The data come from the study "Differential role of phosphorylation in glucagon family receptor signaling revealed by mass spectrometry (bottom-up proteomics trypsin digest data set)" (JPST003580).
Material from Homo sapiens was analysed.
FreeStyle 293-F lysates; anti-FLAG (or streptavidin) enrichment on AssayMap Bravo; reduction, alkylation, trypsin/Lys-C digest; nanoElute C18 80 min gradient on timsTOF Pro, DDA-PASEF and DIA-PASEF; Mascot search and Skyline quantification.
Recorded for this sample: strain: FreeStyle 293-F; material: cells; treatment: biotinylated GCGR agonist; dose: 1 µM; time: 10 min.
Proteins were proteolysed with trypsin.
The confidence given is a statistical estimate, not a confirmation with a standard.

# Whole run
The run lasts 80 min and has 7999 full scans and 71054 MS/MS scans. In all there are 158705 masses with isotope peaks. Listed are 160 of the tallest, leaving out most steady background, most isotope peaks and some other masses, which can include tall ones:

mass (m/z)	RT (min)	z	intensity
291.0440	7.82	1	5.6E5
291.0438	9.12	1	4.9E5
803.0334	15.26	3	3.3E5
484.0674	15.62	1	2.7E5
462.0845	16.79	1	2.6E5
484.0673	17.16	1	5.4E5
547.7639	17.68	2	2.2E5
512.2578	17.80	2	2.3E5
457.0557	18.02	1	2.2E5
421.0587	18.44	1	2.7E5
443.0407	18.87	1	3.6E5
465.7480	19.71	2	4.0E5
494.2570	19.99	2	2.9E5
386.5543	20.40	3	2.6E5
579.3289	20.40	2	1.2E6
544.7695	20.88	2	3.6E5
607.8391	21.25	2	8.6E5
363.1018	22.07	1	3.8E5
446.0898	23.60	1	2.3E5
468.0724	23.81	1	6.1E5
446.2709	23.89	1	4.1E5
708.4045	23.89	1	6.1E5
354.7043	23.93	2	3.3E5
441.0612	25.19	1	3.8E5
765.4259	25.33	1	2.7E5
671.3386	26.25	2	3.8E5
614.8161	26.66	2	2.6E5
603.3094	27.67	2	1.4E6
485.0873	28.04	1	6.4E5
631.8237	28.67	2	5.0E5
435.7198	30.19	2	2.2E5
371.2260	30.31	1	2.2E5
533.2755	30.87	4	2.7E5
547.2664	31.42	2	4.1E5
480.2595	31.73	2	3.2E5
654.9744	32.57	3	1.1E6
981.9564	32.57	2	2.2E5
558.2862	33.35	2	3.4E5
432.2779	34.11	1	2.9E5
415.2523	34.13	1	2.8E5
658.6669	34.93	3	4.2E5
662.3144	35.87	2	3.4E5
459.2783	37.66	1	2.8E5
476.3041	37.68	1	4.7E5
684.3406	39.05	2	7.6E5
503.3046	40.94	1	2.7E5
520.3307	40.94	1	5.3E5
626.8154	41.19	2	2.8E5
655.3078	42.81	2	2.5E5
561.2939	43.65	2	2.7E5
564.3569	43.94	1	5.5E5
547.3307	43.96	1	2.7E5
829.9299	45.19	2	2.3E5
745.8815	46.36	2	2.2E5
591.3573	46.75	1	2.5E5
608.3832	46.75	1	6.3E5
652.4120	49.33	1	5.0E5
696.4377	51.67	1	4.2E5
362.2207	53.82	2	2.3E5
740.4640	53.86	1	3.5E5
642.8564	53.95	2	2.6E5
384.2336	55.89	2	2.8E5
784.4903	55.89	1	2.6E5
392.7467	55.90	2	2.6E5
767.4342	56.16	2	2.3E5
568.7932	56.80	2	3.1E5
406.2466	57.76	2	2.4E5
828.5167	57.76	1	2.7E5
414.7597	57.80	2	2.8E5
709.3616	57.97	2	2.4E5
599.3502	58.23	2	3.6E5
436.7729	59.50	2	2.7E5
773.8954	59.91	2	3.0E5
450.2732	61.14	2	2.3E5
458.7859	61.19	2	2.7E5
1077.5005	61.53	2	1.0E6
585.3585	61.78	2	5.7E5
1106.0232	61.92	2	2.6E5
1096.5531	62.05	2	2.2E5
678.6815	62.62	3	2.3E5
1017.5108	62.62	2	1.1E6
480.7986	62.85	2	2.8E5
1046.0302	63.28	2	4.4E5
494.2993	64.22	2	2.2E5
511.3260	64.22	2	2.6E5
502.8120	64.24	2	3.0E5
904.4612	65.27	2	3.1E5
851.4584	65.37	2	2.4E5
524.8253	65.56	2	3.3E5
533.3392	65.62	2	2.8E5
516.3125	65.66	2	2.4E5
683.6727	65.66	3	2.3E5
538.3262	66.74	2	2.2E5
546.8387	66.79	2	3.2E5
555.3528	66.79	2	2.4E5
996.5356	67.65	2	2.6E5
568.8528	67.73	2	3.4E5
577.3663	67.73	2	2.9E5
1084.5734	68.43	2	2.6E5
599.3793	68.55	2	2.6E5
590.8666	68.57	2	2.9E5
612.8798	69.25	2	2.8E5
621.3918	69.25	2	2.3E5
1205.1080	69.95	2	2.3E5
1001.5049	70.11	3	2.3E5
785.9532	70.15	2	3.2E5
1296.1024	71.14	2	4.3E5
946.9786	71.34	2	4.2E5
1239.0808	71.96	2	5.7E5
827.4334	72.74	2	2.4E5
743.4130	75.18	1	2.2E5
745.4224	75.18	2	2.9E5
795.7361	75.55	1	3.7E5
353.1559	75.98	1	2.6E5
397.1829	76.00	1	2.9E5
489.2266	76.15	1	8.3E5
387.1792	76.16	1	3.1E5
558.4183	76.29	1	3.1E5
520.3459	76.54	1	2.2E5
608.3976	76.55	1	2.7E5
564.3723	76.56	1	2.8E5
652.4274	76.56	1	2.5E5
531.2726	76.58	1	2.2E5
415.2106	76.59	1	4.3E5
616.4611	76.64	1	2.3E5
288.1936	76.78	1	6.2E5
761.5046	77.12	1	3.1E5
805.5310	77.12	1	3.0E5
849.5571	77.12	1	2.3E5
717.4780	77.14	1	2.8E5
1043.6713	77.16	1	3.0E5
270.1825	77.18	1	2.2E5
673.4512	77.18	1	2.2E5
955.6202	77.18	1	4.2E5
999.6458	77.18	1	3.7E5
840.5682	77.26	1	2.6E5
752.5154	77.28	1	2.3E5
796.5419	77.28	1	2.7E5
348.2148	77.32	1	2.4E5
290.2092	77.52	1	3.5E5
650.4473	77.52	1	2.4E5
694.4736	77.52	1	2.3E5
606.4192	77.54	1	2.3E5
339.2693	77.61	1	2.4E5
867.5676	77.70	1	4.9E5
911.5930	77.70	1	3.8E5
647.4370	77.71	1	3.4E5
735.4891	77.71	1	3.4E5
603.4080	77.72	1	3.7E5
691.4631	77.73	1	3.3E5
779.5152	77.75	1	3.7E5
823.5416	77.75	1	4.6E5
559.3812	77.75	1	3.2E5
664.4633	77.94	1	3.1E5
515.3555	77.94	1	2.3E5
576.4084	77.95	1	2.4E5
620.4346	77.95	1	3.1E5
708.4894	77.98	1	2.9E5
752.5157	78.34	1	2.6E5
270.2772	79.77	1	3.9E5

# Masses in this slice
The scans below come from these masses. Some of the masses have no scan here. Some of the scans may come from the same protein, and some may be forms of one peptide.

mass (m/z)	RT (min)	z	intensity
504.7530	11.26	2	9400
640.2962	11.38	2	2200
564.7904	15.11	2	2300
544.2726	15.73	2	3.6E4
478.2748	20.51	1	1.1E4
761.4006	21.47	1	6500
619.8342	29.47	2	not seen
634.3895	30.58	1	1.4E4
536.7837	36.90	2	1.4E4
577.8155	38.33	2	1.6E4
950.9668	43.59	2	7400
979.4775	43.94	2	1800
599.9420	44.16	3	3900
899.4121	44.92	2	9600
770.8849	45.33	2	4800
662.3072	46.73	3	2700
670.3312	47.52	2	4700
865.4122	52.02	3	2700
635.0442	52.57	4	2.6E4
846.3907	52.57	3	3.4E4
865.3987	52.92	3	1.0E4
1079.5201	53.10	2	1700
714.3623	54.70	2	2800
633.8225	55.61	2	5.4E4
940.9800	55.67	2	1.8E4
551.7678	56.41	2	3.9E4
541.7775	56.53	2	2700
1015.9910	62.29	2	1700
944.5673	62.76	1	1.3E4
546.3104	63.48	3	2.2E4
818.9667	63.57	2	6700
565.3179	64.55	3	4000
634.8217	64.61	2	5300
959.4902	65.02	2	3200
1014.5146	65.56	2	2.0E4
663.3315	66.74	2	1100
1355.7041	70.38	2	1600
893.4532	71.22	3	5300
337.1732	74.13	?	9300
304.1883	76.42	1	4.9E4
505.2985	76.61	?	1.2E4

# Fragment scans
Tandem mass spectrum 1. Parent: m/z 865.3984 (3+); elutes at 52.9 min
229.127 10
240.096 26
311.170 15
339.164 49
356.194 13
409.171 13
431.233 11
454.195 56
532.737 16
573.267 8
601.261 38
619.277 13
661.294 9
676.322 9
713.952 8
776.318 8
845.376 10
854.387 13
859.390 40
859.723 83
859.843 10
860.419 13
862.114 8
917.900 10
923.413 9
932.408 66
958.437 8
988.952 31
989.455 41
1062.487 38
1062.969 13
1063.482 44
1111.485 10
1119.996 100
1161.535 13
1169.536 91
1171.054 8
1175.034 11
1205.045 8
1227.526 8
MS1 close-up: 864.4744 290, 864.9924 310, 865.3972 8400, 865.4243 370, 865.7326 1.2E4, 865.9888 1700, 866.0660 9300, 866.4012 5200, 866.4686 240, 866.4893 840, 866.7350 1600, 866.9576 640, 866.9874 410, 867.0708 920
Peptide candidates: no confident match

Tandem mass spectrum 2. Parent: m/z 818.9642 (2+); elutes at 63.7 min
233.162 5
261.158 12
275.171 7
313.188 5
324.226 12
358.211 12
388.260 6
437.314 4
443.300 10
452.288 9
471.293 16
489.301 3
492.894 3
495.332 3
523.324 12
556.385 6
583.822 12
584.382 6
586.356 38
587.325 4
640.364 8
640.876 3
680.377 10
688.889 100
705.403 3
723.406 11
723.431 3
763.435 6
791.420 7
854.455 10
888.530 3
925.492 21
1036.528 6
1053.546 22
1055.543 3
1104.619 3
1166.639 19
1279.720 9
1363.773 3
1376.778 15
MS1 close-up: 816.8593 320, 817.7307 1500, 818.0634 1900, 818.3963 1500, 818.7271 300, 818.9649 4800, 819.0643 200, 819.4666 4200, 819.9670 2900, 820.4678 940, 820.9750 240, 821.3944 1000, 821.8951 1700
Peptide candidates:
* LFPLIQAMHPTLAGK, confident, 99%
Protein: Polyadenylate-binding protein 1 (PABPC1, P11940) (or a close relative)
Interpreted peaks: 233.162 (a2), 261.158 (b2), 275.171 (y3), 313.188 (IQA internal), 324.226 (PLI internal), 358.211 (b3), 388.260 (y4), 443.300 (a4), 452.288 (PLIQ internal), 471.293 (b4), 489.301 (y5), 523.324 (PLIQA internal), 556.385 (a5), 583.822 (y11++), 584.382 (b5), 586.356 (y6), 640.364 (y12++), 680.377 (y13-NH3++), 688.889 (y13++), 705.403 (y7-H2O), 723.406 (y7), 854.455 (y8), 925.492 (y9), 1036.528 (y10-NH3), 1053.546 (y10), 1166.639 (y11), 1279.720 (y12), 1376.778 (y13)

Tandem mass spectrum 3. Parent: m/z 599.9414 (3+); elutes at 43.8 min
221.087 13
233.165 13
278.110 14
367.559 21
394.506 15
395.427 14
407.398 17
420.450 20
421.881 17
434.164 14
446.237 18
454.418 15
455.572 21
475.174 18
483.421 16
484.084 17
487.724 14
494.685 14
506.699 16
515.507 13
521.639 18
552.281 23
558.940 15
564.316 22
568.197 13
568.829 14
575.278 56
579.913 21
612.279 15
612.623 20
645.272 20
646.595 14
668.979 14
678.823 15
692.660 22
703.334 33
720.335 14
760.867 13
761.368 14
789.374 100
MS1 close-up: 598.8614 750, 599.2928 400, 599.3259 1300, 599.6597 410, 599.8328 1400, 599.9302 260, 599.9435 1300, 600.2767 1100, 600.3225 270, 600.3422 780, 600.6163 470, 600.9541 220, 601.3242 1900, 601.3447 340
Peptide candidates:
* GYGFVH[+57.0215]FETQEAAER, unlikely, 30%
* something else, likely, 70%
Protein: Polyadenylate-binding protein 1 (PABPC1, P11940), if the peptide is right
Interpreted peaks: 278.110 (b3), 446.237 (y4), 575.278 (y5), 612.279 (b10++), 678.823 (y11-NH3++), 703.334 (y6), 760.867 (y12++), 761.368 (y12++ 13C), 789.374 (y13++)

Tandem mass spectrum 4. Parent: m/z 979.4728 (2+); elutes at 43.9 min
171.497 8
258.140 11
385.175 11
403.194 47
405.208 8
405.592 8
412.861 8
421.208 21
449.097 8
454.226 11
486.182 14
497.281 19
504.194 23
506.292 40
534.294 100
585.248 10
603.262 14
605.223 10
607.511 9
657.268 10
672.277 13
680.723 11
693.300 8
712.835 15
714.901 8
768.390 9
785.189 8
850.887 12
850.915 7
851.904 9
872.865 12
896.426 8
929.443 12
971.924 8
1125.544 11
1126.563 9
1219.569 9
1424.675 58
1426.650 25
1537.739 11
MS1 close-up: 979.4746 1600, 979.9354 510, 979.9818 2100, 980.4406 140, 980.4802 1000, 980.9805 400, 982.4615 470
Peptide candidates:
* [+57.0215]-ISYIPDEEVSSPSPPQR, possible, 40%
* something else, possible, 60%
Protein: Insulin-like growth factor 2 mRNA-binding protein 2 (IGF2BP2, Q9Y6M1), if the peptide is right
Interpreted peaks: 403.194 (b3-H2O), 421.208 (b3), 497.281 (y4), 534.294 (b4), 657.268 (PDEEVS internal), 712.835 (y13++), 768.390 (y7), 850.915 (y15++), 1424.675 (y13), 1537.739 (y14)

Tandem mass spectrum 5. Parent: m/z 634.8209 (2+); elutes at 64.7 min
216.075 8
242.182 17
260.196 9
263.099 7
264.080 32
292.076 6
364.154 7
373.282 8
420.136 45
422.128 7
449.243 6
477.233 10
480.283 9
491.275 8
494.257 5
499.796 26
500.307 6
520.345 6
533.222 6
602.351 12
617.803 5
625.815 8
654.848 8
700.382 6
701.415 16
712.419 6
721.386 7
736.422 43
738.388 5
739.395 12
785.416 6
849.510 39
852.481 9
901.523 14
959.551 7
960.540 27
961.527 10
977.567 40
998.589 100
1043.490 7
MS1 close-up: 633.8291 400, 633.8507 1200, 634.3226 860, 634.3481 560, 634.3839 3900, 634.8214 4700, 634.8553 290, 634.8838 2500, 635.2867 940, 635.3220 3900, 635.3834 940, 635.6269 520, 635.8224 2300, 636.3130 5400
Peptide candidates:
* C[+57.0215]MQLTDFILK, confident, 99%
Protein: Large ribosomal subunit protein eL14 (RPL14, P50914)
Interpreted peaks: 260.196 (y2), 264.080 (a2), 292.076 (b2), 373.282 (y3), 420.136 (b3), 477.233 (LTDF internal), 480.283 (y8-H2O++), 520.345 (y4), 533.222 (b4), 625.815 (prec-H2O++), 736.422 (y6), 849.510 (y7), 959.551 (y8-H2O), 960.540 (y8-NH3), 977.567 (y8)

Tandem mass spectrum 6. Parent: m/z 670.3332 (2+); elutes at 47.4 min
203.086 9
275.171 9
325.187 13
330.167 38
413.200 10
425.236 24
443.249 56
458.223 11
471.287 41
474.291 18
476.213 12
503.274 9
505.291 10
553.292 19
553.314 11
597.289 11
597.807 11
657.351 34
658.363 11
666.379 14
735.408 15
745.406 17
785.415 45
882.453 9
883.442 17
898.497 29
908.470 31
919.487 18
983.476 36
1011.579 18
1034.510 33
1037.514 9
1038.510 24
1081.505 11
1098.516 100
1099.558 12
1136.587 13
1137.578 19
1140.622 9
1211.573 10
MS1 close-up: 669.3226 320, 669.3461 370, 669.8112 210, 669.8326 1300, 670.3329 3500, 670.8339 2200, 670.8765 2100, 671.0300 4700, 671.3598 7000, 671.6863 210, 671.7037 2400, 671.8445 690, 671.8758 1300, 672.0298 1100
Peptide candidates:
* [+57.0215]-ALDTM[+15.9949]NFDVIK, likely, 65%
* AMVEYEIDLQK at M+1, unlikely, 5%
* something else, unlikely, 30%
More than one peptide fits the precursor and some of the fragments.
Protein: Polyadenylate-binding protein 1 (PABPC1, P11940) (or a close relative), if the peptide is right
Interpreted peaks, assuming the first: 330.167 (LDT internal), 458.223 (b4), 474.291 (y4), 476.213 (NFDV internal), 597.289 (y10-H2O++), 735.408 (y6), 882.453 (y7), 919.487 (y8-CH4SO), 983.476 (y8), 1034.510 (y9-CH4SO), 1081.505 (y9-NH3), 1098.516 (y9)

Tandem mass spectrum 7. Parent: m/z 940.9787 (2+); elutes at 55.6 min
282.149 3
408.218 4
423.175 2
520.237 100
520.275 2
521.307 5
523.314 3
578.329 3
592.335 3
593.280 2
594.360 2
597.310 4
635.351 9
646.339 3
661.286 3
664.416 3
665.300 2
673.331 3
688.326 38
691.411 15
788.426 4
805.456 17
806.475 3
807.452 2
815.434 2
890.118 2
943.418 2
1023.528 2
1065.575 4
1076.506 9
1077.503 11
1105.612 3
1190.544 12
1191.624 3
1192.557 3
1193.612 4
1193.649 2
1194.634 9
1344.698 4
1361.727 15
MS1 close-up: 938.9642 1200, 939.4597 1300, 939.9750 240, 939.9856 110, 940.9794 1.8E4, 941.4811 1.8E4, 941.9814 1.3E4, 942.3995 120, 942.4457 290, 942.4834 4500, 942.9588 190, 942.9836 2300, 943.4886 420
Peptide candidates:
* AVPNPVINPYQPAPPSGY, probable, 90%
Protein: Polyadenylate-binding protein 1 (PABPC1, P11940)
Interpreted peaks: 520.237 (y5), 521.307 (PNPVI internal), 578.329 (b6), 635.351 (PNPVIN internal), 688.326 (y7), 691.411 (b7), 788.426 (b8-NH3), 805.456 (b8), 1065.575 (b10), 1076.506 (y10), 1077.503 (y10 13C), 1190.544 (y11), 1193.649 (b11), 1344.698 (b13-NH3), 1361.727 (b13)

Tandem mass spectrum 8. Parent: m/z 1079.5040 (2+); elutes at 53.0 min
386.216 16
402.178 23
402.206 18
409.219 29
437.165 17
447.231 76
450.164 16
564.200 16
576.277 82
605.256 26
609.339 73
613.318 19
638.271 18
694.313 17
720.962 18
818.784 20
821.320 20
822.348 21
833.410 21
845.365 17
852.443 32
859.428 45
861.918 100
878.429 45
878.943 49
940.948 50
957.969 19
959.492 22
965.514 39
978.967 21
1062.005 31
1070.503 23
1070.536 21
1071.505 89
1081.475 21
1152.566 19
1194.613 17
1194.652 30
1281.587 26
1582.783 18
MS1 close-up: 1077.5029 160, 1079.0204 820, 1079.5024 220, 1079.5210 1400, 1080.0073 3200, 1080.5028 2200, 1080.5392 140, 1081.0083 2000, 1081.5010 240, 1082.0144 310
Peptide candidates:
* GWGTPAQN[+0.9840]TGTNLPSVEWNK, unlikely, 25%
* GWGTPAQNTGTN[+0.9840]LPSVEWNK, unlikely, 15%
* GWGTPAQ[+0.9840]NTGTNLPSVEWNK, unlikely, 5%
* something else, possible, 55%
These differ only in where the modification sits.
Protein: Trinucleotide repeat-containing gene 6A protein (TNRC6A, Q8NDV7), if the peptide is right
Interpreted peaks, assuming the first: 402.178 (b4), 447.231 (y3), 576.277 (y4), 859.428 (y7), 878.943 (y16++), 957.969 (y18++), 1070.503 (prec-H2O++), 1281.587 (b13-H2O)

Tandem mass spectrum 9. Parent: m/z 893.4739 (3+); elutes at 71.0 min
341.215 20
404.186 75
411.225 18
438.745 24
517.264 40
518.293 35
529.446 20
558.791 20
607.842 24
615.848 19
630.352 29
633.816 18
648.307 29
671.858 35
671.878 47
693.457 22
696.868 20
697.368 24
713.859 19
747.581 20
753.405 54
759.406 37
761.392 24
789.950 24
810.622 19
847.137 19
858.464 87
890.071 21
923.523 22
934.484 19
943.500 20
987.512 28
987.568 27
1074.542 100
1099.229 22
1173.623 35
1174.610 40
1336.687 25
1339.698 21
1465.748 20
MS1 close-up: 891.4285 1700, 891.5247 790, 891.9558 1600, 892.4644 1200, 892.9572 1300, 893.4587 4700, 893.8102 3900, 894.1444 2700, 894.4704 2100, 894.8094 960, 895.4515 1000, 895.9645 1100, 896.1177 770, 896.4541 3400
Peptide candidates:
* PNHADILLINLQYVSEVEIINDR, confident, 99%
Protein: Protein LSM12 (LSM12, Q3MHD2)
Interpreted peaks: 341.215 (LIN internal), 404.186 (y3), 517.264 (y4), 607.842 (b11++), 630.352 (y5), 648.307 (b6), 671.878 (b12++), 753.405 (b13++), 759.406 (y6), 761.392 (b7), 858.464 (y7), 987.512 (y8), 987.568 (b9), 1074.542 (y9), 1173.623 (y10), 1336.687 (y11)

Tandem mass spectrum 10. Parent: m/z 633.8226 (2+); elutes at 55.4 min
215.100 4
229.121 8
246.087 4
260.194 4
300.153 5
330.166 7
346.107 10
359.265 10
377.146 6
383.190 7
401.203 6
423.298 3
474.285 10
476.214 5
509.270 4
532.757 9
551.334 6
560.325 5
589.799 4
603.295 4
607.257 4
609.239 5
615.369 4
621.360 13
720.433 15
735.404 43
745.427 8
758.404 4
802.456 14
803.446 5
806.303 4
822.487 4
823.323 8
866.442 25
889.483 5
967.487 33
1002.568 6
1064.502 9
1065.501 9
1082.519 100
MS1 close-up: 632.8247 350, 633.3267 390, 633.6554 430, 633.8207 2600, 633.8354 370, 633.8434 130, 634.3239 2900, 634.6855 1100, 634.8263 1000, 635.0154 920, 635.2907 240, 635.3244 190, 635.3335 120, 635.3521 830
Peptide candidates:
* ALDTMNFDVIK, confident, 99%
Protein: Polyadenylate-binding protein 1 (PABPC1, P11940) (or a close relative)
Interpreted peaks: 260.194 (y2), 300.153 (b3), 330.166 (LDT internal), 359.265 (y3), 377.146 (NFD internal), 383.190 (b4-H2O), 401.203 (b4), 474.285 (y4), 476.214 (NFDV internal), 532.757 (y9-H2O++), 589.799 (y10-NH3++), 621.360 (y5), 735.404 (y6), 866.442 (y7), 967.487 (y8), 1064.502 (y9-H2O), 1065.501 (y9-NH3), 1082.519 (y9)

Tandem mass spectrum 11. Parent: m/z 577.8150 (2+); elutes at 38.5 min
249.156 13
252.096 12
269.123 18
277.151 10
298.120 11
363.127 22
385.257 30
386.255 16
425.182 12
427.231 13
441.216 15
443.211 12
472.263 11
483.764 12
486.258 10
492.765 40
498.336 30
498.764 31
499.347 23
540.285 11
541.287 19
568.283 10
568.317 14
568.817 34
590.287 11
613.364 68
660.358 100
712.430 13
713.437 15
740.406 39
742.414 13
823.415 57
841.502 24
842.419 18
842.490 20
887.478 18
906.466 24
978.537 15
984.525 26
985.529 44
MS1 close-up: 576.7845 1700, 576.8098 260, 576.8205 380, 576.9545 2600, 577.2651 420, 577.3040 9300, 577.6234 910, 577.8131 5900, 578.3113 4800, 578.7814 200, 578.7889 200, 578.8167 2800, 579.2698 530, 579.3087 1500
Peptide candidates:
* [+57.0215]-LPFTVVHER, probable, 85%
* something else, unlikely, 15%
Protein: GPI-anchor transamidase component PIGS (PIGS, Q96S52)
Interpreted peaks: 441.216 (y3), 483.764 (y8-H2O++), 492.765 (y8++), 540.285 (y4), 568.817 (prec-H2O++), 740.406 (y6), 887.478 (y7), 984.525 (y8)

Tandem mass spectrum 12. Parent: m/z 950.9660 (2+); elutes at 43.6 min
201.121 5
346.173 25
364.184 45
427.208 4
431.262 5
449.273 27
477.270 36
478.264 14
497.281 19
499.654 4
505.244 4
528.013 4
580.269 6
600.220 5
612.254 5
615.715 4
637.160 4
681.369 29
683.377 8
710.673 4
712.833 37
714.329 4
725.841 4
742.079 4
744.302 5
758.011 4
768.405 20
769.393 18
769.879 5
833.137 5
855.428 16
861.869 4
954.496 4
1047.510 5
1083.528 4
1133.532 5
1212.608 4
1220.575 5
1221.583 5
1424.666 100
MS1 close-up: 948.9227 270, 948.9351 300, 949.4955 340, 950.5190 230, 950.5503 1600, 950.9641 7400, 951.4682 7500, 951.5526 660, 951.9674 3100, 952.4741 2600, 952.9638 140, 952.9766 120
Peptide candidates:
* ISYIPDEEVSSPSPPQR, confident, 99%
Protein: Insulin-like growth factor 2 mRNA-binding protein 2 (IGF2BP2, Q9Y6M1)
Interpreted peaks: 201.121 (b2), 346.173 (b3-H2O), 364.184 (b3), 449.273 (a4), 477.270 (b4), 497.281 (y4), 681.369 (y6), 712.833 (y13++), 768.405 (y7), 769.393 (y14++), 855.428 (y8), 954.496 (y9), 1083.528 (y10), 1133.532 (b10), 1212.608 (y11), 1220.575 (b11), 1221.583 (b11 13C), 1424.666 (y13)

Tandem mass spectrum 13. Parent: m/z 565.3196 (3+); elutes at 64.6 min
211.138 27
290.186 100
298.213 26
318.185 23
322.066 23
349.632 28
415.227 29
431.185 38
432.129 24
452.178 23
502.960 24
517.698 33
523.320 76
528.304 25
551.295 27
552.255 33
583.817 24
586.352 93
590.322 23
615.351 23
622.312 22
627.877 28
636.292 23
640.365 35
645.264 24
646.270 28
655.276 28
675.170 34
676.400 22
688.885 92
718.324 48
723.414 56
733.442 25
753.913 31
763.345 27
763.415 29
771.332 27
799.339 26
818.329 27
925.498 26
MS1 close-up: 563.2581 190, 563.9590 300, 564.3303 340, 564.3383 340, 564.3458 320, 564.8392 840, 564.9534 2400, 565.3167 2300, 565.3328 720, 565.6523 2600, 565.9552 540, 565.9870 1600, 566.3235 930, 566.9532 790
Peptide candidates:
* [+57.0215]-LFPLIQAMHPTLAGK, unlikely, 35%
* something else, likely, 65%
Protein: Polyadenylate-binding protein 1 (PABPC1, P11940) (or a close relative), if the peptide is right
Interpreted peaks: 290.186 (a2), 318.185 (b2), 415.227 (b3), 523.320 (PLIQA internal), 583.817 (y11++), 586.352 (y6), 640.365 (y12++), 688.885 (y13++), 723.414 (y7), 753.913 (y14-NH3++), 925.498 (y9)

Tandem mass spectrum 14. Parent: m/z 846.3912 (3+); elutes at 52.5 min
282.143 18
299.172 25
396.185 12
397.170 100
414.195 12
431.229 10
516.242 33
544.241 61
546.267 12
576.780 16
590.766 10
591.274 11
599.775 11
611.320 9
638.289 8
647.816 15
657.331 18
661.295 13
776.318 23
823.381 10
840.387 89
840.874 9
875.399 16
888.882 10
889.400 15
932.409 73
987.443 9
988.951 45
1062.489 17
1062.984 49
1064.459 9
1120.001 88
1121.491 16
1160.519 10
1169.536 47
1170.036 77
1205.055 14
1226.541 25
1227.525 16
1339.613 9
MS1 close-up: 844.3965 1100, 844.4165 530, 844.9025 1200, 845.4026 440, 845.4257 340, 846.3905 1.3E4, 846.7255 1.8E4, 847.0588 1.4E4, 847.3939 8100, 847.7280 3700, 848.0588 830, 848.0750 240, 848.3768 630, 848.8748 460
Peptide candidates:
* QAVDFLSNEGHIYSTVDDDHFK, confident, 99%
Protein: Replication protein A 32 kDa subunit (RPA2, P15927)
Interpreted peaks: 282.143 (b3-NH3), 299.172 (b3), 396.185 (b4-H2O), 397.170 (b4-NH3), 414.195 (b4), 544.241 (b5-NH3), 546.267 (y4), 590.766 (b11-H2O++), 599.775 (b11++), 647.816 (b12-NH3++), 657.331 (b6-NH3), 661.295 (y5), 776.318 (y6), 823.381 (b15-NH3++), 840.387 (prec-H2O+++), 875.399 (y7), 932.409 (y16++), 987.443 (b9-NH3), 988.951 (y17++), 1062.489 (y18++), 1120.001 (y19++), 1160.519 (y20-H2O++), 1169.536 (y20++), 1170.036 (y20++ 13C), 1205.055 (y21++), 1226.541 (y10), 1339.613 (y11)

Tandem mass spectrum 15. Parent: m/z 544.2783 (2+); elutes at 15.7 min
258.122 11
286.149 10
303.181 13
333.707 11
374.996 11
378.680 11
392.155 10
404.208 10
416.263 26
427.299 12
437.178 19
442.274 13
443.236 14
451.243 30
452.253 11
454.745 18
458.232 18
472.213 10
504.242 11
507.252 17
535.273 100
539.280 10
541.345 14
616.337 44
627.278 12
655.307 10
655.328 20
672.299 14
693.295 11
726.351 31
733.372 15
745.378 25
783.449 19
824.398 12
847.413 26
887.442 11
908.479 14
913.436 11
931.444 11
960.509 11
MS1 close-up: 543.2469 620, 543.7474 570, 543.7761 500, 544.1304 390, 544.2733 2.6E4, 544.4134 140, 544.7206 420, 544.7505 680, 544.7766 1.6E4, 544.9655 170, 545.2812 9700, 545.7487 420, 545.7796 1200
Peptide candidates: none found

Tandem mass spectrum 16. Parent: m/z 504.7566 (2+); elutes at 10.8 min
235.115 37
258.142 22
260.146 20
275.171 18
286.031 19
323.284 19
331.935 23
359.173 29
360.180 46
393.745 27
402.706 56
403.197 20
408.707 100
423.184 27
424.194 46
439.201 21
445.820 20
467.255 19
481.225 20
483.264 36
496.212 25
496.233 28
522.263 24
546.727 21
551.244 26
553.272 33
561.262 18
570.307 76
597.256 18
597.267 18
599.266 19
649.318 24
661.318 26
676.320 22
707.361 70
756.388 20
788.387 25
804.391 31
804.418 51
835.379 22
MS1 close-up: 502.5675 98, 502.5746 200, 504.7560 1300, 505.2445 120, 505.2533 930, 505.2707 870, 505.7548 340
Peptide candidates:
* [+57.0215]-FPHSAHQK, likely, 80%
* something else, unlikely, 20%
Protein: Large ribosomal subunit protein eL14 (RPL14, P50914), if the peptide is right
Interpreted peaks: 258.142 (y2-NH3), 275.171 (y2), 402.706 (y7++), 423.184 (b7-NH3++), 424.194 (SAHQ internal), 439.201 (b3), 483.264 (y4), 496.233 (prec-NH3++), 553.272 (y5-NH3), 570.307 (y5), 597.267 (b5), 707.361 (y6), 804.418 (y7)

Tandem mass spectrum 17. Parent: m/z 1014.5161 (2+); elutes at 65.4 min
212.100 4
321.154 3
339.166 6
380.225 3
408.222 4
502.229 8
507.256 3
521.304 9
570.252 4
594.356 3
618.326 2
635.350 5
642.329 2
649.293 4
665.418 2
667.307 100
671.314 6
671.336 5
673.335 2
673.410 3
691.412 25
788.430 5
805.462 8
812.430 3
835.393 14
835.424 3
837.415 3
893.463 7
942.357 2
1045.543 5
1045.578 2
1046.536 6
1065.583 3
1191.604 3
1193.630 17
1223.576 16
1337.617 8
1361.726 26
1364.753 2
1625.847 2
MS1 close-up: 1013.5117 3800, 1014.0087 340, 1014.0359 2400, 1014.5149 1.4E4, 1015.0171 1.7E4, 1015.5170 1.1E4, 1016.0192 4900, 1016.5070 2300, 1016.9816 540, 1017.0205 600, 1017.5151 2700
Against scan 7, the neutral mass is about 147.07 Da heavier. Shared peaks include that scan's b7, b8, b10, b11 and b13. Moved by the same mass: scan 7's y5 to 667.307 (y6 here), y7 to 835.393 (y8 here), y10 to 1223.576 (y11 here), y11 to 1337.617 (y12 here).
Peptide candidates:
* AVPNPVINPYQPAPPSGYF, probable, 90%
Protein: Polyadenylate-binding protein 1 (PABPC1, P11940)
Interpreted peaks: 339.166 (PPSG internal), 408.222 (VPNP internal), 502.229 (PPSGY internal), 507.256 (PAPPSG internal), 570.252 (y5), 635.350 (PNPVIN internal), 649.293 (y6-H2O), 667.307 (y6), 673.410 (b7-H2O), 691.412 (b7), 788.430 (b8-NH3), 805.462 (b8), 835.393 (y8), 1065.583 (b10), 1193.630 (b11), 1223.576 (y11), 1337.617 (y12), 1361.726 (b13), 1625.847 (b16-NH3)

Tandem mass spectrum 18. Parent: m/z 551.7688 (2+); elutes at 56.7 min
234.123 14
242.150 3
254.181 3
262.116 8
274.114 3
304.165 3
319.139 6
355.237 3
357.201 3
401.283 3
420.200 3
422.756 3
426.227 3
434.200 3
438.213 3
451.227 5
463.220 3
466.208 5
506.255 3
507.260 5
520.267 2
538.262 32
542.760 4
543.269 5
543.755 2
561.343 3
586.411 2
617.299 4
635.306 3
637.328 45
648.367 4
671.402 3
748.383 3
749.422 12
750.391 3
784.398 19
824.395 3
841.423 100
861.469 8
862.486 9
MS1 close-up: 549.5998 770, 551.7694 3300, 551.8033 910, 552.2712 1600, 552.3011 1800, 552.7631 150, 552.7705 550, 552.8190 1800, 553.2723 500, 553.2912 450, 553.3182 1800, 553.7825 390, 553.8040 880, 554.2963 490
Peptide candidates:
* [+57.0215]-GFGFVSFER, likely, 70%
* something else, unlikely, 30%
Protein: Polyadenylate-binding protein 1 (PABPC1, P11940) (or a close relative), if the peptide is right
Interpreted peaks: 234.123 (a2), 262.116 (b2), 304.165 (y2), 319.139 (b3), 434.200 (y3-NH3), 438.213 (a4), 451.227 (y3), 463.220 (VSFE internal), 466.208 (b4), 538.262 (y4), 542.760 (prec-H2O++), 637.328 (y5), 784.398 (y6), 824.395 (y7-NH3), 841.423 (y7)

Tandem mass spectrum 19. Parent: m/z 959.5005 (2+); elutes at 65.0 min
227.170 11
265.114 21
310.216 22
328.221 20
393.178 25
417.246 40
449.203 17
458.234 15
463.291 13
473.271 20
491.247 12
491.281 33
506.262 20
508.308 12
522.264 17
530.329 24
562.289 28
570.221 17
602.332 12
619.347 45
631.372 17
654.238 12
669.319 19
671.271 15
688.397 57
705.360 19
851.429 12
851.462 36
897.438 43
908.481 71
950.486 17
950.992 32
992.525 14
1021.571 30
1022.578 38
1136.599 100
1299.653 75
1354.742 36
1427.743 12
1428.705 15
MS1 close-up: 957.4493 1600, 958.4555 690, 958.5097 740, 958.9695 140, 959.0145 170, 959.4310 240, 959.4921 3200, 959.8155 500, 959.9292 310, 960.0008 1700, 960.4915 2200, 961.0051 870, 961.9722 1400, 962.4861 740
Peptide candidates:
* ILTYQYDLGYGTLLER, confident, 99%
Protein: Plasminogen receptor (KT) (PLGRKT, Q9HBL7)
Interpreted peaks: 310.216 (b3-H2O), 328.221 (b3), 393.178 (TYQ internal), 417.246 (y3), 449.203 (YDLG internal), 463.291 (a4), 473.271 (b4-H2O), 491.281 (b4), 506.262 (LTYQ internal), 530.329 (y4), 570.221 (YQYD internal), 619.347 (b5), 631.372 (y5), 688.397 (y6), 705.360 (y12-H2O++), 851.462 (y7), 897.438 (b7), 908.481 (y8), 950.486 (prec-H2O++), 950.992 (prec-NH3++), 992.525 (b8-H2O), 1021.571 (y9), 1022.578 (y9 13C), 1136.599 (y10), 1299.653 (y11), 1427.743 (y12)

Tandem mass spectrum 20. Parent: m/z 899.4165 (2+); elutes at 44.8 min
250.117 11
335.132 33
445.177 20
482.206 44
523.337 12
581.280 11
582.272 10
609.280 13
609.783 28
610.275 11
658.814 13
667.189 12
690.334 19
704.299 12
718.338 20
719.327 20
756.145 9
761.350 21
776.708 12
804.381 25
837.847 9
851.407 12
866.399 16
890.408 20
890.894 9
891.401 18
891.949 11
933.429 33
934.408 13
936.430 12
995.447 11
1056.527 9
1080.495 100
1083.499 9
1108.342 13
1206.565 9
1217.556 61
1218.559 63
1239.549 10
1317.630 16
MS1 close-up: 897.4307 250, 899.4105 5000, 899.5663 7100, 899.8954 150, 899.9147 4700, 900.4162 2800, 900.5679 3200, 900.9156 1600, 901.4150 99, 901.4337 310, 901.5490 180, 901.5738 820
Peptide candidates:
* [+57.0215]-GYGFVHFETQEAAER, possible, 40%
* something else, possible, 60%
Protein: Polyadenylate-binding protein 1 (PABPC1, P11940), if the peptide is right
Interpreted peaks: 250.117 (a2), 335.132 (b3), 482.206 (b4), 581.280 (b5), 609.280 (y10++), 658.814 (y11++), 690.334 (a6), 718.338 (b6), 804.381 (y7), 890.408 (prec-H2O++), 890.894 (prec-NH3++), 891.401 (prec-NH3++ 13C), 933.429 (y8), 1080.495 (y9), 1217.556 (y10), 1218.559 (y10 13C)

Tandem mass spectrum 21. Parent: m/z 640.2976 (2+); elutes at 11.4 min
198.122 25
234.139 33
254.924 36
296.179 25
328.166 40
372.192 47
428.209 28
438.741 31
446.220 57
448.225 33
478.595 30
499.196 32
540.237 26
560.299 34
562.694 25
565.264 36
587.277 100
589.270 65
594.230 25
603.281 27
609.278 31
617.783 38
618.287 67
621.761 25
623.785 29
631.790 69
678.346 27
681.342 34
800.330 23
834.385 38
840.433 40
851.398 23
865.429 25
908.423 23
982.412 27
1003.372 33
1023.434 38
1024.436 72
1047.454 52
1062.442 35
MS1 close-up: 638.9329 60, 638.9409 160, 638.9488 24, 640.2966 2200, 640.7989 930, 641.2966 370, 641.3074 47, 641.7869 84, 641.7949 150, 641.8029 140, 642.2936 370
Peptide candidates:
* [+57.0215]-KADGYNQPDSK, unlikely, 30%
* something else, likely, 70%
Protein: Heterogeneous nuclear ribonucleoprotein R (HNRNPR, O43390) (or a close relative), if the peptide is right
Interpreted peaks: 372.192 (b3), 631.790 (prec-NH3++), 834.385 (b7), 851.398 (y7), 908.423 (y8), 1023.434 (y9)

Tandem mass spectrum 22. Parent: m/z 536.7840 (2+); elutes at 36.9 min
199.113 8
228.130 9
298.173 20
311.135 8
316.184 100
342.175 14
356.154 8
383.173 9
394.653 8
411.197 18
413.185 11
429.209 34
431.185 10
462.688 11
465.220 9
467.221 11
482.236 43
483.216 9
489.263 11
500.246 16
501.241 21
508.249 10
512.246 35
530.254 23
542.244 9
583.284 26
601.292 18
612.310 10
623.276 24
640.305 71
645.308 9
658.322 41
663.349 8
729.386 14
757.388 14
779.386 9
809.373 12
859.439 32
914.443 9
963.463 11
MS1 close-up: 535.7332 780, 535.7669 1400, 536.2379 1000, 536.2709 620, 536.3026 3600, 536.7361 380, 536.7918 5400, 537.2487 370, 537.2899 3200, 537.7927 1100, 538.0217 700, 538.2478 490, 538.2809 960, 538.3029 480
Peptide candidates:
* [+57.0215]-AVNSATGVPTV, likely, 75%
* something else, unlikely, 25%
Protein: Polyadenylate-binding protein 1 (PABPC1, P11940) (or a close relative), if the peptide is right
Interpreted peaks: 228.130 (b2), 298.173 (y3-H2O), 316.184 (y3), 342.175 (b3), 411.197 (b4-H2O), 429.209 (b4), 482.236 (b5-H2O), 483.216 (b5-NH3), 500.246 (b5), 583.284 (b6-H2O), 601.292 (b6), 640.305 (b7-H2O), 658.322 (b7), 729.386 (a8), 757.388 (b8)

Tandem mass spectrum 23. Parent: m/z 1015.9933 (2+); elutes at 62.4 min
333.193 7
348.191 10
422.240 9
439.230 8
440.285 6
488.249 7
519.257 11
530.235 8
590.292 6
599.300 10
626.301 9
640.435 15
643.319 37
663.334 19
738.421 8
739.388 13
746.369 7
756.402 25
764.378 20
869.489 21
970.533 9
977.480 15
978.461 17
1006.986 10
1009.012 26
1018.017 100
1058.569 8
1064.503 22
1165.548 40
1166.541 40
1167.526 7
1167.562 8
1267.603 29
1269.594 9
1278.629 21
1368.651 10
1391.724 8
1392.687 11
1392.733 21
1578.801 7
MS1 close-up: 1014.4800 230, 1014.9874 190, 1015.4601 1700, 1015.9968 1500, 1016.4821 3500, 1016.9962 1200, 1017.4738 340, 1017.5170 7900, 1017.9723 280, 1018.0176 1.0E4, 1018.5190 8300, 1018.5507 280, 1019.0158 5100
Peptide candidates:
* SIFSLDTPEQYQEAFQK, probable, 90%
Protein: Gem-associated protein 5 (GEMIN5, Q8TEQ6)
Interpreted peaks: 348.191 (b3), 422.240 (y3), 663.334 (b6), 746.369 (b7-H2O), 764.378 (b7), 1006.986 (prec-H2O++), 1267.603 (y10), 1368.651 (y11)

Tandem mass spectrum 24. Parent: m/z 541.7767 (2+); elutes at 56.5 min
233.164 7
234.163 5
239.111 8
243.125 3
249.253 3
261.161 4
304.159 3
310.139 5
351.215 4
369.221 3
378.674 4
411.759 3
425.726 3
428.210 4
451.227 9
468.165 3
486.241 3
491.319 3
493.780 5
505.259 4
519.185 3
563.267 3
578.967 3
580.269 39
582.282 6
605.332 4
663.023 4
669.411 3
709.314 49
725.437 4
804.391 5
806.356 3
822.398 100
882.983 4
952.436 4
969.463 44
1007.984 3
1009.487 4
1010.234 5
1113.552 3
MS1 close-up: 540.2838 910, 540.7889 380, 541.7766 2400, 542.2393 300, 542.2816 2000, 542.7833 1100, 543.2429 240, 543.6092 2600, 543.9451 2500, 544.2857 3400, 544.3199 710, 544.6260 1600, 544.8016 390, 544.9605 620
Peptide candidates:
* LFLEEFER, confident, 99%
Protein: Mitochondrial cardiolipin hydrolase (PLD6, Q8N2A8)
Interpreted peaks: 233.164 (a2), 261.161 (b2), 304.159 (y2), 451.227 (y3), 580.269 (y4), 709.314 (y5), 804.391 (y6-H2O), 822.398 (y6), 952.436 (y7-NH3), 969.463 (y7)

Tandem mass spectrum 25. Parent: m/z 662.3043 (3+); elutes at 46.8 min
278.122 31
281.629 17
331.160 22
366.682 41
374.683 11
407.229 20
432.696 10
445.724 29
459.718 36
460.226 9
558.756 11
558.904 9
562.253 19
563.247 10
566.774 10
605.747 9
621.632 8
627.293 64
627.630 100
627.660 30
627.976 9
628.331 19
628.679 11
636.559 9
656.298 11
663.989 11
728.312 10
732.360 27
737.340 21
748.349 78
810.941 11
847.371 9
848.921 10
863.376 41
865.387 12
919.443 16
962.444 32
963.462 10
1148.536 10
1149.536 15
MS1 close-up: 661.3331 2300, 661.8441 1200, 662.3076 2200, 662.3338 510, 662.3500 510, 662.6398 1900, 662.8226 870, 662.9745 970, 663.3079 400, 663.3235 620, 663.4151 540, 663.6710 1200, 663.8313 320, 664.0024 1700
Peptide candidates: no reliable match

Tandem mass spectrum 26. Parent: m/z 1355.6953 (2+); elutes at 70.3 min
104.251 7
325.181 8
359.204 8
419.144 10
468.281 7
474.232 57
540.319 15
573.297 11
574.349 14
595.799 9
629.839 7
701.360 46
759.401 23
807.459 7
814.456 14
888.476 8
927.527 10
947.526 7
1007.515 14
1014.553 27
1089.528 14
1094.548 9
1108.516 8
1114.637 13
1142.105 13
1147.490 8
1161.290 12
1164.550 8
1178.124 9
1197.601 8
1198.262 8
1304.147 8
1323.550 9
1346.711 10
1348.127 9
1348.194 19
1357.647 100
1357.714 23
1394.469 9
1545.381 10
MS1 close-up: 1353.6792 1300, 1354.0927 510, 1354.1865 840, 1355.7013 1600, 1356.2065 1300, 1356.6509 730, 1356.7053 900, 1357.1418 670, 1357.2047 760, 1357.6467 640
Peptide candidates:
* GLTTLAGYQTLGEEYVSIIQVDPSR, probable, 90%
Protein: Peroxisome biogenesis factor 10 (PEX10, O60683)
Interpreted peaks: 359.204 (y3), 468.281 (b5-H2O), 474.232 (y4), 573.297 (y5), 701.360 (y6), 759.401 (b8-H2O), 927.527 (y8), 1014.553 (y9), 1346.711 (prec-H2O++)

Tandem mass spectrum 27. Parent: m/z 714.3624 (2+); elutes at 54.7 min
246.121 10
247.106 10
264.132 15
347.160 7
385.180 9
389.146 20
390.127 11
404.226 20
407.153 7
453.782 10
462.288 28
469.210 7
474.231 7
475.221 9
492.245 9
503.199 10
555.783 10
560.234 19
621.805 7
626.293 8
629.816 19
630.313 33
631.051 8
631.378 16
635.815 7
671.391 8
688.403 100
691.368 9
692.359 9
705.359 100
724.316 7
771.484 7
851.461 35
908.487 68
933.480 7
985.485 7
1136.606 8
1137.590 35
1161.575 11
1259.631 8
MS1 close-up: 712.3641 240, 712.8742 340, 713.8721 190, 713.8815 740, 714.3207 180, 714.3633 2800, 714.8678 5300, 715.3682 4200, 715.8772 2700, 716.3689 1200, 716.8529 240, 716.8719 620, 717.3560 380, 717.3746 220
Relative to scan 19, the neutral mass is about 490.28 Da lighter. Recurring here: that scan's y5, y6, y7, y8 and y10. Shifted by that mass: that scan's b7 to 407.153 (b3 here).
Peptide candidates:
* QYDLGYGTLLER, confident, 99%
Protein: Plasminogen receptor (KT) (PLGRKT, Q9HBL7)
Interpreted peaks: 264.132 (a2), 389.146 (b3-H2O), 390.127 (b3-NH3), 407.153 (b3), 560.234 (b5-NH3), 631.378 (y5), 688.403 (y6), 705.359 (prec-H2O++), 851.461 (y7), 908.487 (y8), 1136.606 (y10)

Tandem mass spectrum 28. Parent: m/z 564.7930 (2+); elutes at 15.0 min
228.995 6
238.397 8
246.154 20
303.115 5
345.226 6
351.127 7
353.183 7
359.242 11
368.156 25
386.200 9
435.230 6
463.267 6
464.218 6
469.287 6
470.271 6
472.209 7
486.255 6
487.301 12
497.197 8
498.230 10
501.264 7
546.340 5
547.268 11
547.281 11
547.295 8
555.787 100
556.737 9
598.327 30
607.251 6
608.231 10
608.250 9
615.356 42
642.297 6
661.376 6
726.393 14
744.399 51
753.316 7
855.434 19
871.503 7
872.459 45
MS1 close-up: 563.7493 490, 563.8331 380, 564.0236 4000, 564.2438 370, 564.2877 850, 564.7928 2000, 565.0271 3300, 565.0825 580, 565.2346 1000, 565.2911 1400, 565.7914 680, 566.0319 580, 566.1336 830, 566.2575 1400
Peptide candidates:
* QQQEQQLAR, confident, 99%
Protein: Trinucleotide repeat-containing gene 6B protein (TNRC6B, Q9UPQ9)
Interpreted peaks: 246.154 (y2), 359.242 (y3), 368.156 (b3-NH3), 469.287 (y4-H2O), 470.271 (y4-NH3), 487.301 (y4), 497.197 (b4-NH3), 555.787 (prec-H2O++), 598.327 (y5-NH3), 615.356 (y5), 726.393 (y6-H2O), 744.399 (y6), 753.316 (b6-NH3), 855.434 (y7-NH3), 872.459 (y7)

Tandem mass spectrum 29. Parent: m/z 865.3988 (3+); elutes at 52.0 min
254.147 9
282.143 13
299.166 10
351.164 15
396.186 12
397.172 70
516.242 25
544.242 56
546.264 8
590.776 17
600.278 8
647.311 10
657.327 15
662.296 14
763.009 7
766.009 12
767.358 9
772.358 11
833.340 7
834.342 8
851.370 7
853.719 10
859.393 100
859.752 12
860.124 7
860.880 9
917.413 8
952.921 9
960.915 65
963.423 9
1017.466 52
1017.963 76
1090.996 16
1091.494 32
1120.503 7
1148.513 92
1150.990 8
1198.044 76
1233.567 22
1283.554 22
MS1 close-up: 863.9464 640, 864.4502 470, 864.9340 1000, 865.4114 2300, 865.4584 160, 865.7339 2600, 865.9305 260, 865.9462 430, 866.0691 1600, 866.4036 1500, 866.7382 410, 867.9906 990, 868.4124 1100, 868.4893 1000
Peptide candidates:
* QAVDFLSNEGHIYSTVDD[+57.0215]DHFK, unlikely, 25%
* QAVDFLSNEGHIYSTVD[+57.0215]DDHFK, unlikely, 25%
* QAVDFLSNEGHIYSTVDDDH[+57.0215]FK, unlikely, 20%
* something else, unlikely, 30%
These differ only in where the modification sits.
Protein: Replication protein A 32 kDa subunit (RPA2, P15927), if the peptide is right
Interpreted peaks, assuming the first: 282.143 (b3-NH3), 299.166 (b3), 396.186 (b4-H2O), 397.172 (b4-NH3), 544.242 (b5-NH3), 546.264 (y4), 590.776 (b11-H2O++), 647.311 (b12-H2O++), 657.327 (b6-NH3), 766.009 (y19+++), 767.358 (y12++), 772.358 (b14-H2O++), 833.340 (y6), 851.370 (y14-H2O++), 859.393 (prec-H2O+++), 917.413 (y15++), 960.915 (y16++), 1017.466 (y17++), 1017.963 (y17++ 13C), 1090.996 (y18++), 1091.494 (y18++ 13C), 1120.503 (y9), 1148.513 (y19++), 1150.990 (b20++), 1198.044 (y20++), 1233.567 (y21++), 1283.554 (y10)

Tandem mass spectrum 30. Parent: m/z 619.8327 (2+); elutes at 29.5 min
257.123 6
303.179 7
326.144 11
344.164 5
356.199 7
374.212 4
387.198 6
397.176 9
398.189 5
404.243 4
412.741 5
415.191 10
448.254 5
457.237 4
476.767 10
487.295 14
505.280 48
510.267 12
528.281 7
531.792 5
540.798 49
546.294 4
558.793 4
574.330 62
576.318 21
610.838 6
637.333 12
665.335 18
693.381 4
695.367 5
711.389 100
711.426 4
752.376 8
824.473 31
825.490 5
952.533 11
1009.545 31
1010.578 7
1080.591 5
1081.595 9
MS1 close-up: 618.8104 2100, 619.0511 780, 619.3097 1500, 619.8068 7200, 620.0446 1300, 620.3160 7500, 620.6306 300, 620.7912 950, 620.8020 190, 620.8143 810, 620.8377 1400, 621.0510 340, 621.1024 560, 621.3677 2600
Peptide candidates:
* SAAGGALHSLAGAR, confident, 99%
Protein: Peroxisome biogenesis factor 10 (PEX10, O60683)
Interpreted peaks: 257.123 (AAGG internal), 303.179 (y3), 326.144 (b5-H2O), 356.199 (y7++), 374.212 (y4), 387.198 (a6), 397.176 (b6-H2O), 412.741 (y8++), 415.191 (b6), 448.254 (y9++), 476.767 (y10++), 487.295 (y5), 505.280 (y11++), 510.267 (b7-H2O), 528.281 (b7), 531.792 (y12-H2O++), 540.798 (y12++), 574.330 (y6), 576.318 (y13++), 610.838 (prec-H2O++), 665.335 (b8), 693.381 (y7-H2O), 711.389 (y7), 752.376 (b9), 824.473 (y8), 952.533 (y10), 1009.545 (y11), 1080.591 (y12)

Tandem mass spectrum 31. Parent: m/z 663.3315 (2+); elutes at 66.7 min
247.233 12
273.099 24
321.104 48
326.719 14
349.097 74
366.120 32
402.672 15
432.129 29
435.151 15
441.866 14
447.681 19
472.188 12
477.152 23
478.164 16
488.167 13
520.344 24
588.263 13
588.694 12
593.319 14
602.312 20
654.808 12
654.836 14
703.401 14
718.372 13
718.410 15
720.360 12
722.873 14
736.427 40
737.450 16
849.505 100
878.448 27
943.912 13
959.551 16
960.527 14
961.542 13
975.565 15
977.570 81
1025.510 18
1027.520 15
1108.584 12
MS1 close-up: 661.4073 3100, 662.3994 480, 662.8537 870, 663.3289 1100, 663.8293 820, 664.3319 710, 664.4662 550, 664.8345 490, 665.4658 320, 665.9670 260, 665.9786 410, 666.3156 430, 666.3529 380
Peptide candidates:
* [+57.0215]-C[+57.0215]MQLTDFILK, possible, 40%
* something else, possible, 60%
Protein: Large ribosomal subunit protein eL14 (RPL14, P50914), if the peptide is right
Interpreted peaks: 321.104 (a2), 349.097 (b2), 477.152 (b3), 520.344 (y4), 654.808 (prec-NH3++), 718.410 (y6-H2O), 736.427 (y6), 849.505 (y7), 959.551 (y8-H2O), 960.527 (y8-NH3), 977.570 (y8), 1108.584 (y9)

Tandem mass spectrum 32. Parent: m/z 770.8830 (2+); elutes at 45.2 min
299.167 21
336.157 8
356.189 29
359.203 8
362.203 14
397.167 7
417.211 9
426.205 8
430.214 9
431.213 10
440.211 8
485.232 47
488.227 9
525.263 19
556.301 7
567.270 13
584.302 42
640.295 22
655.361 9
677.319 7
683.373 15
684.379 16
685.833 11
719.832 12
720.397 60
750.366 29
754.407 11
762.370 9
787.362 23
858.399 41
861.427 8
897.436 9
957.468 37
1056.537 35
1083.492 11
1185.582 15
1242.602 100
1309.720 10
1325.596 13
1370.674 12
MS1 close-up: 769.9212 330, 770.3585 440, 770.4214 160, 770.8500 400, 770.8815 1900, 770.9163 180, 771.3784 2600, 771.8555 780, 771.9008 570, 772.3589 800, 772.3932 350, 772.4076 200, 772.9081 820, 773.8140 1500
Peptide candidates:
* [+57.0215]-LQGEVVAFDYQSK, probable, 90%
Protein: Protein LSM12 (LSM12, Q3MHD2)
Interpreted peaks: 299.167 (b2), 356.189 (b3), 362.203 (y3), 485.232 (b4), 525.263 (y4), 567.270 (b5-NH3), 584.302 (b5), 640.295 (y5), 677.319 (y12-NH3++), 683.373 (b6), 685.833 (y12++), 754.407 (b7), 762.370 (prec-NH3++), 787.362 (y6), 858.399 (y7), 957.468 (y8), 1056.537 (y9), 1185.582 (y10), 1242.602 (y11), 1370.674 (y12)

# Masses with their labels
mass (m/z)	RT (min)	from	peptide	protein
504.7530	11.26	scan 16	[+57.0215]-FPHSAHQK (uncertain)	RPL14, if the peptide is right
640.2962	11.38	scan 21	[+57.0215]-KADGYNQPDSK (only a guess)	HNRNPR (or a close relative), if the peptide is right
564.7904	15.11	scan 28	QQQEQQLAR	TNRC6B
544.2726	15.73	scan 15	unlabelled	-
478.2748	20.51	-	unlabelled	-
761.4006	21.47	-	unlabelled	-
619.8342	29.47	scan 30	SAAGGALHSLAGAR	PEX10
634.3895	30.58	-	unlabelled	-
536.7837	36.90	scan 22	[+57.0215]-AVNSATGVPTV (uncertain)	PABPC1 (or a close relative), if the peptide is right
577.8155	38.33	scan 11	[+57.0215]-LPFTVVHER	PIGS
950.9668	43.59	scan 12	ISYIPDEEVSSPSPPQR	IGF2BP2
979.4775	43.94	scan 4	[+57.0215]-ISYIPDEEVSSPSPPQR (only a guess)	IGF2BP2, if the peptide is right
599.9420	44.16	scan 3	GYGFVH[+57.0215]FETQEAAER (only a guess)	PABPC1, if the peptide is right
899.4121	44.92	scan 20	[+57.0215]-GYGFVHFETQEAAER (only a guess)	PABPC1, if the peptide is right
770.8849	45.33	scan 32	[+57.0215]-LQGEVVAFDYQSK	LSM12
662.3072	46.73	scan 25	unlabelled	-
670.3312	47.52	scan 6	[+57.0215]-ALDTM[+15.9949]NFDVIK (uncertain)	PABPC1 (or a close relative), if the peptide is right
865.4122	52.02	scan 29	QAVDFLSNEGHIYSTVDD[+57.0215]DHFK (only a guess)	RPA2, if the peptide is right
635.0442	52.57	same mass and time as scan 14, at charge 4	QAVDFLSNEGHIYSTVDDDHFK	RPA2
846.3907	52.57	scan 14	QAVDFLSNEGHIYSTVDDDHFK	RPA2
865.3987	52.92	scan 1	unlabelled	-
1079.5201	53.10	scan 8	GWGTPAQN[+0.9840]TGTNLPSVEWNK (only a guess)	TNRC6A, if the peptide is right
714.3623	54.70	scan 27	QYDLGYGTLLER	PLGRKT
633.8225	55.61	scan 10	ALDTMNFDVIK	PABPC1 (or a close relative)
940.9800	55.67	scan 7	AVPNPVINPYQPAPPSGY	PABPC1
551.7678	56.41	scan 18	[+57.0215]-GFGFVSFER (uncertain)	PABPC1 (or a close relative), if the peptide is right
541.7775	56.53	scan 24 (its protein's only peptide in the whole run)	LFLEEFER	PLD6 (rests on one peptide)
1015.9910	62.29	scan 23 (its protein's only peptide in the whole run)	SIFSLDTPEQYQEAFQK	GEMIN5 (rests on one peptide)
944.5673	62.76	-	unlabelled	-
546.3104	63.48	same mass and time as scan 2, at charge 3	LFPLIQAMHPTLAGK	PABPC1 (or a close relative)
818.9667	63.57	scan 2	LFPLIQAMHPTLAGK	PABPC1 (or a close relative)
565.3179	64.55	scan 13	[+57.0215]-LFPLIQAMHPTLAGK (only a guess)	PABPC1 (or a close relative), if the peptide is right
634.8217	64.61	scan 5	C[+57.0215]MQLTDFILK	RPL14
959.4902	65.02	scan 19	ILTYQYDLGYGTLLER	PLGRKT
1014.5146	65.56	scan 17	AVPNPVINPYQPAPPSGYF	PABPC1
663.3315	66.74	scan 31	[+57.0215]-C[+57.0215]MQLTDFILK (only a guess)	RPL14, if the peptide is right
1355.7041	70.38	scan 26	GLTTLAGYQTLGEEYVSIIQVDPSR	PEX10
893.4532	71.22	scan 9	PNHADILLINLQYVSEVEIINDR	LSM12
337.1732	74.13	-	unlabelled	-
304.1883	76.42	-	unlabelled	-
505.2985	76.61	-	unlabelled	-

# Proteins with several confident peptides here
- Scans 2, 7, 10 and 17: 4 peptides of Polyadenylate-binding protein 1 (PABPC1, P11940). These scans cover residues 68-78, 391-409 and 566-580 of its 636 residues. 2 of the peptides could also come from a close relative. Scans 3, 6, 13, 18, 20 and 22 may belong here too.
- Scans 9 and 32: 2 peptides of Protein LSM12 (LSM12, Q3MHD2). These scans cover residues 25-37 and 50-72 of its 195 residues.
- Scans 19 and 27: 2 peptides of Plasminogen receptor (KT) (PLGRKT, Q9HBL7). These scans cover residues 90-105 of its 147 residues.
- Scans 26 and 30: 2 peptides of Peroxisome biogenesis factor 10 (PEX10, O60683). These scans cover residues 27-40 and 59-83 of its 326 residues.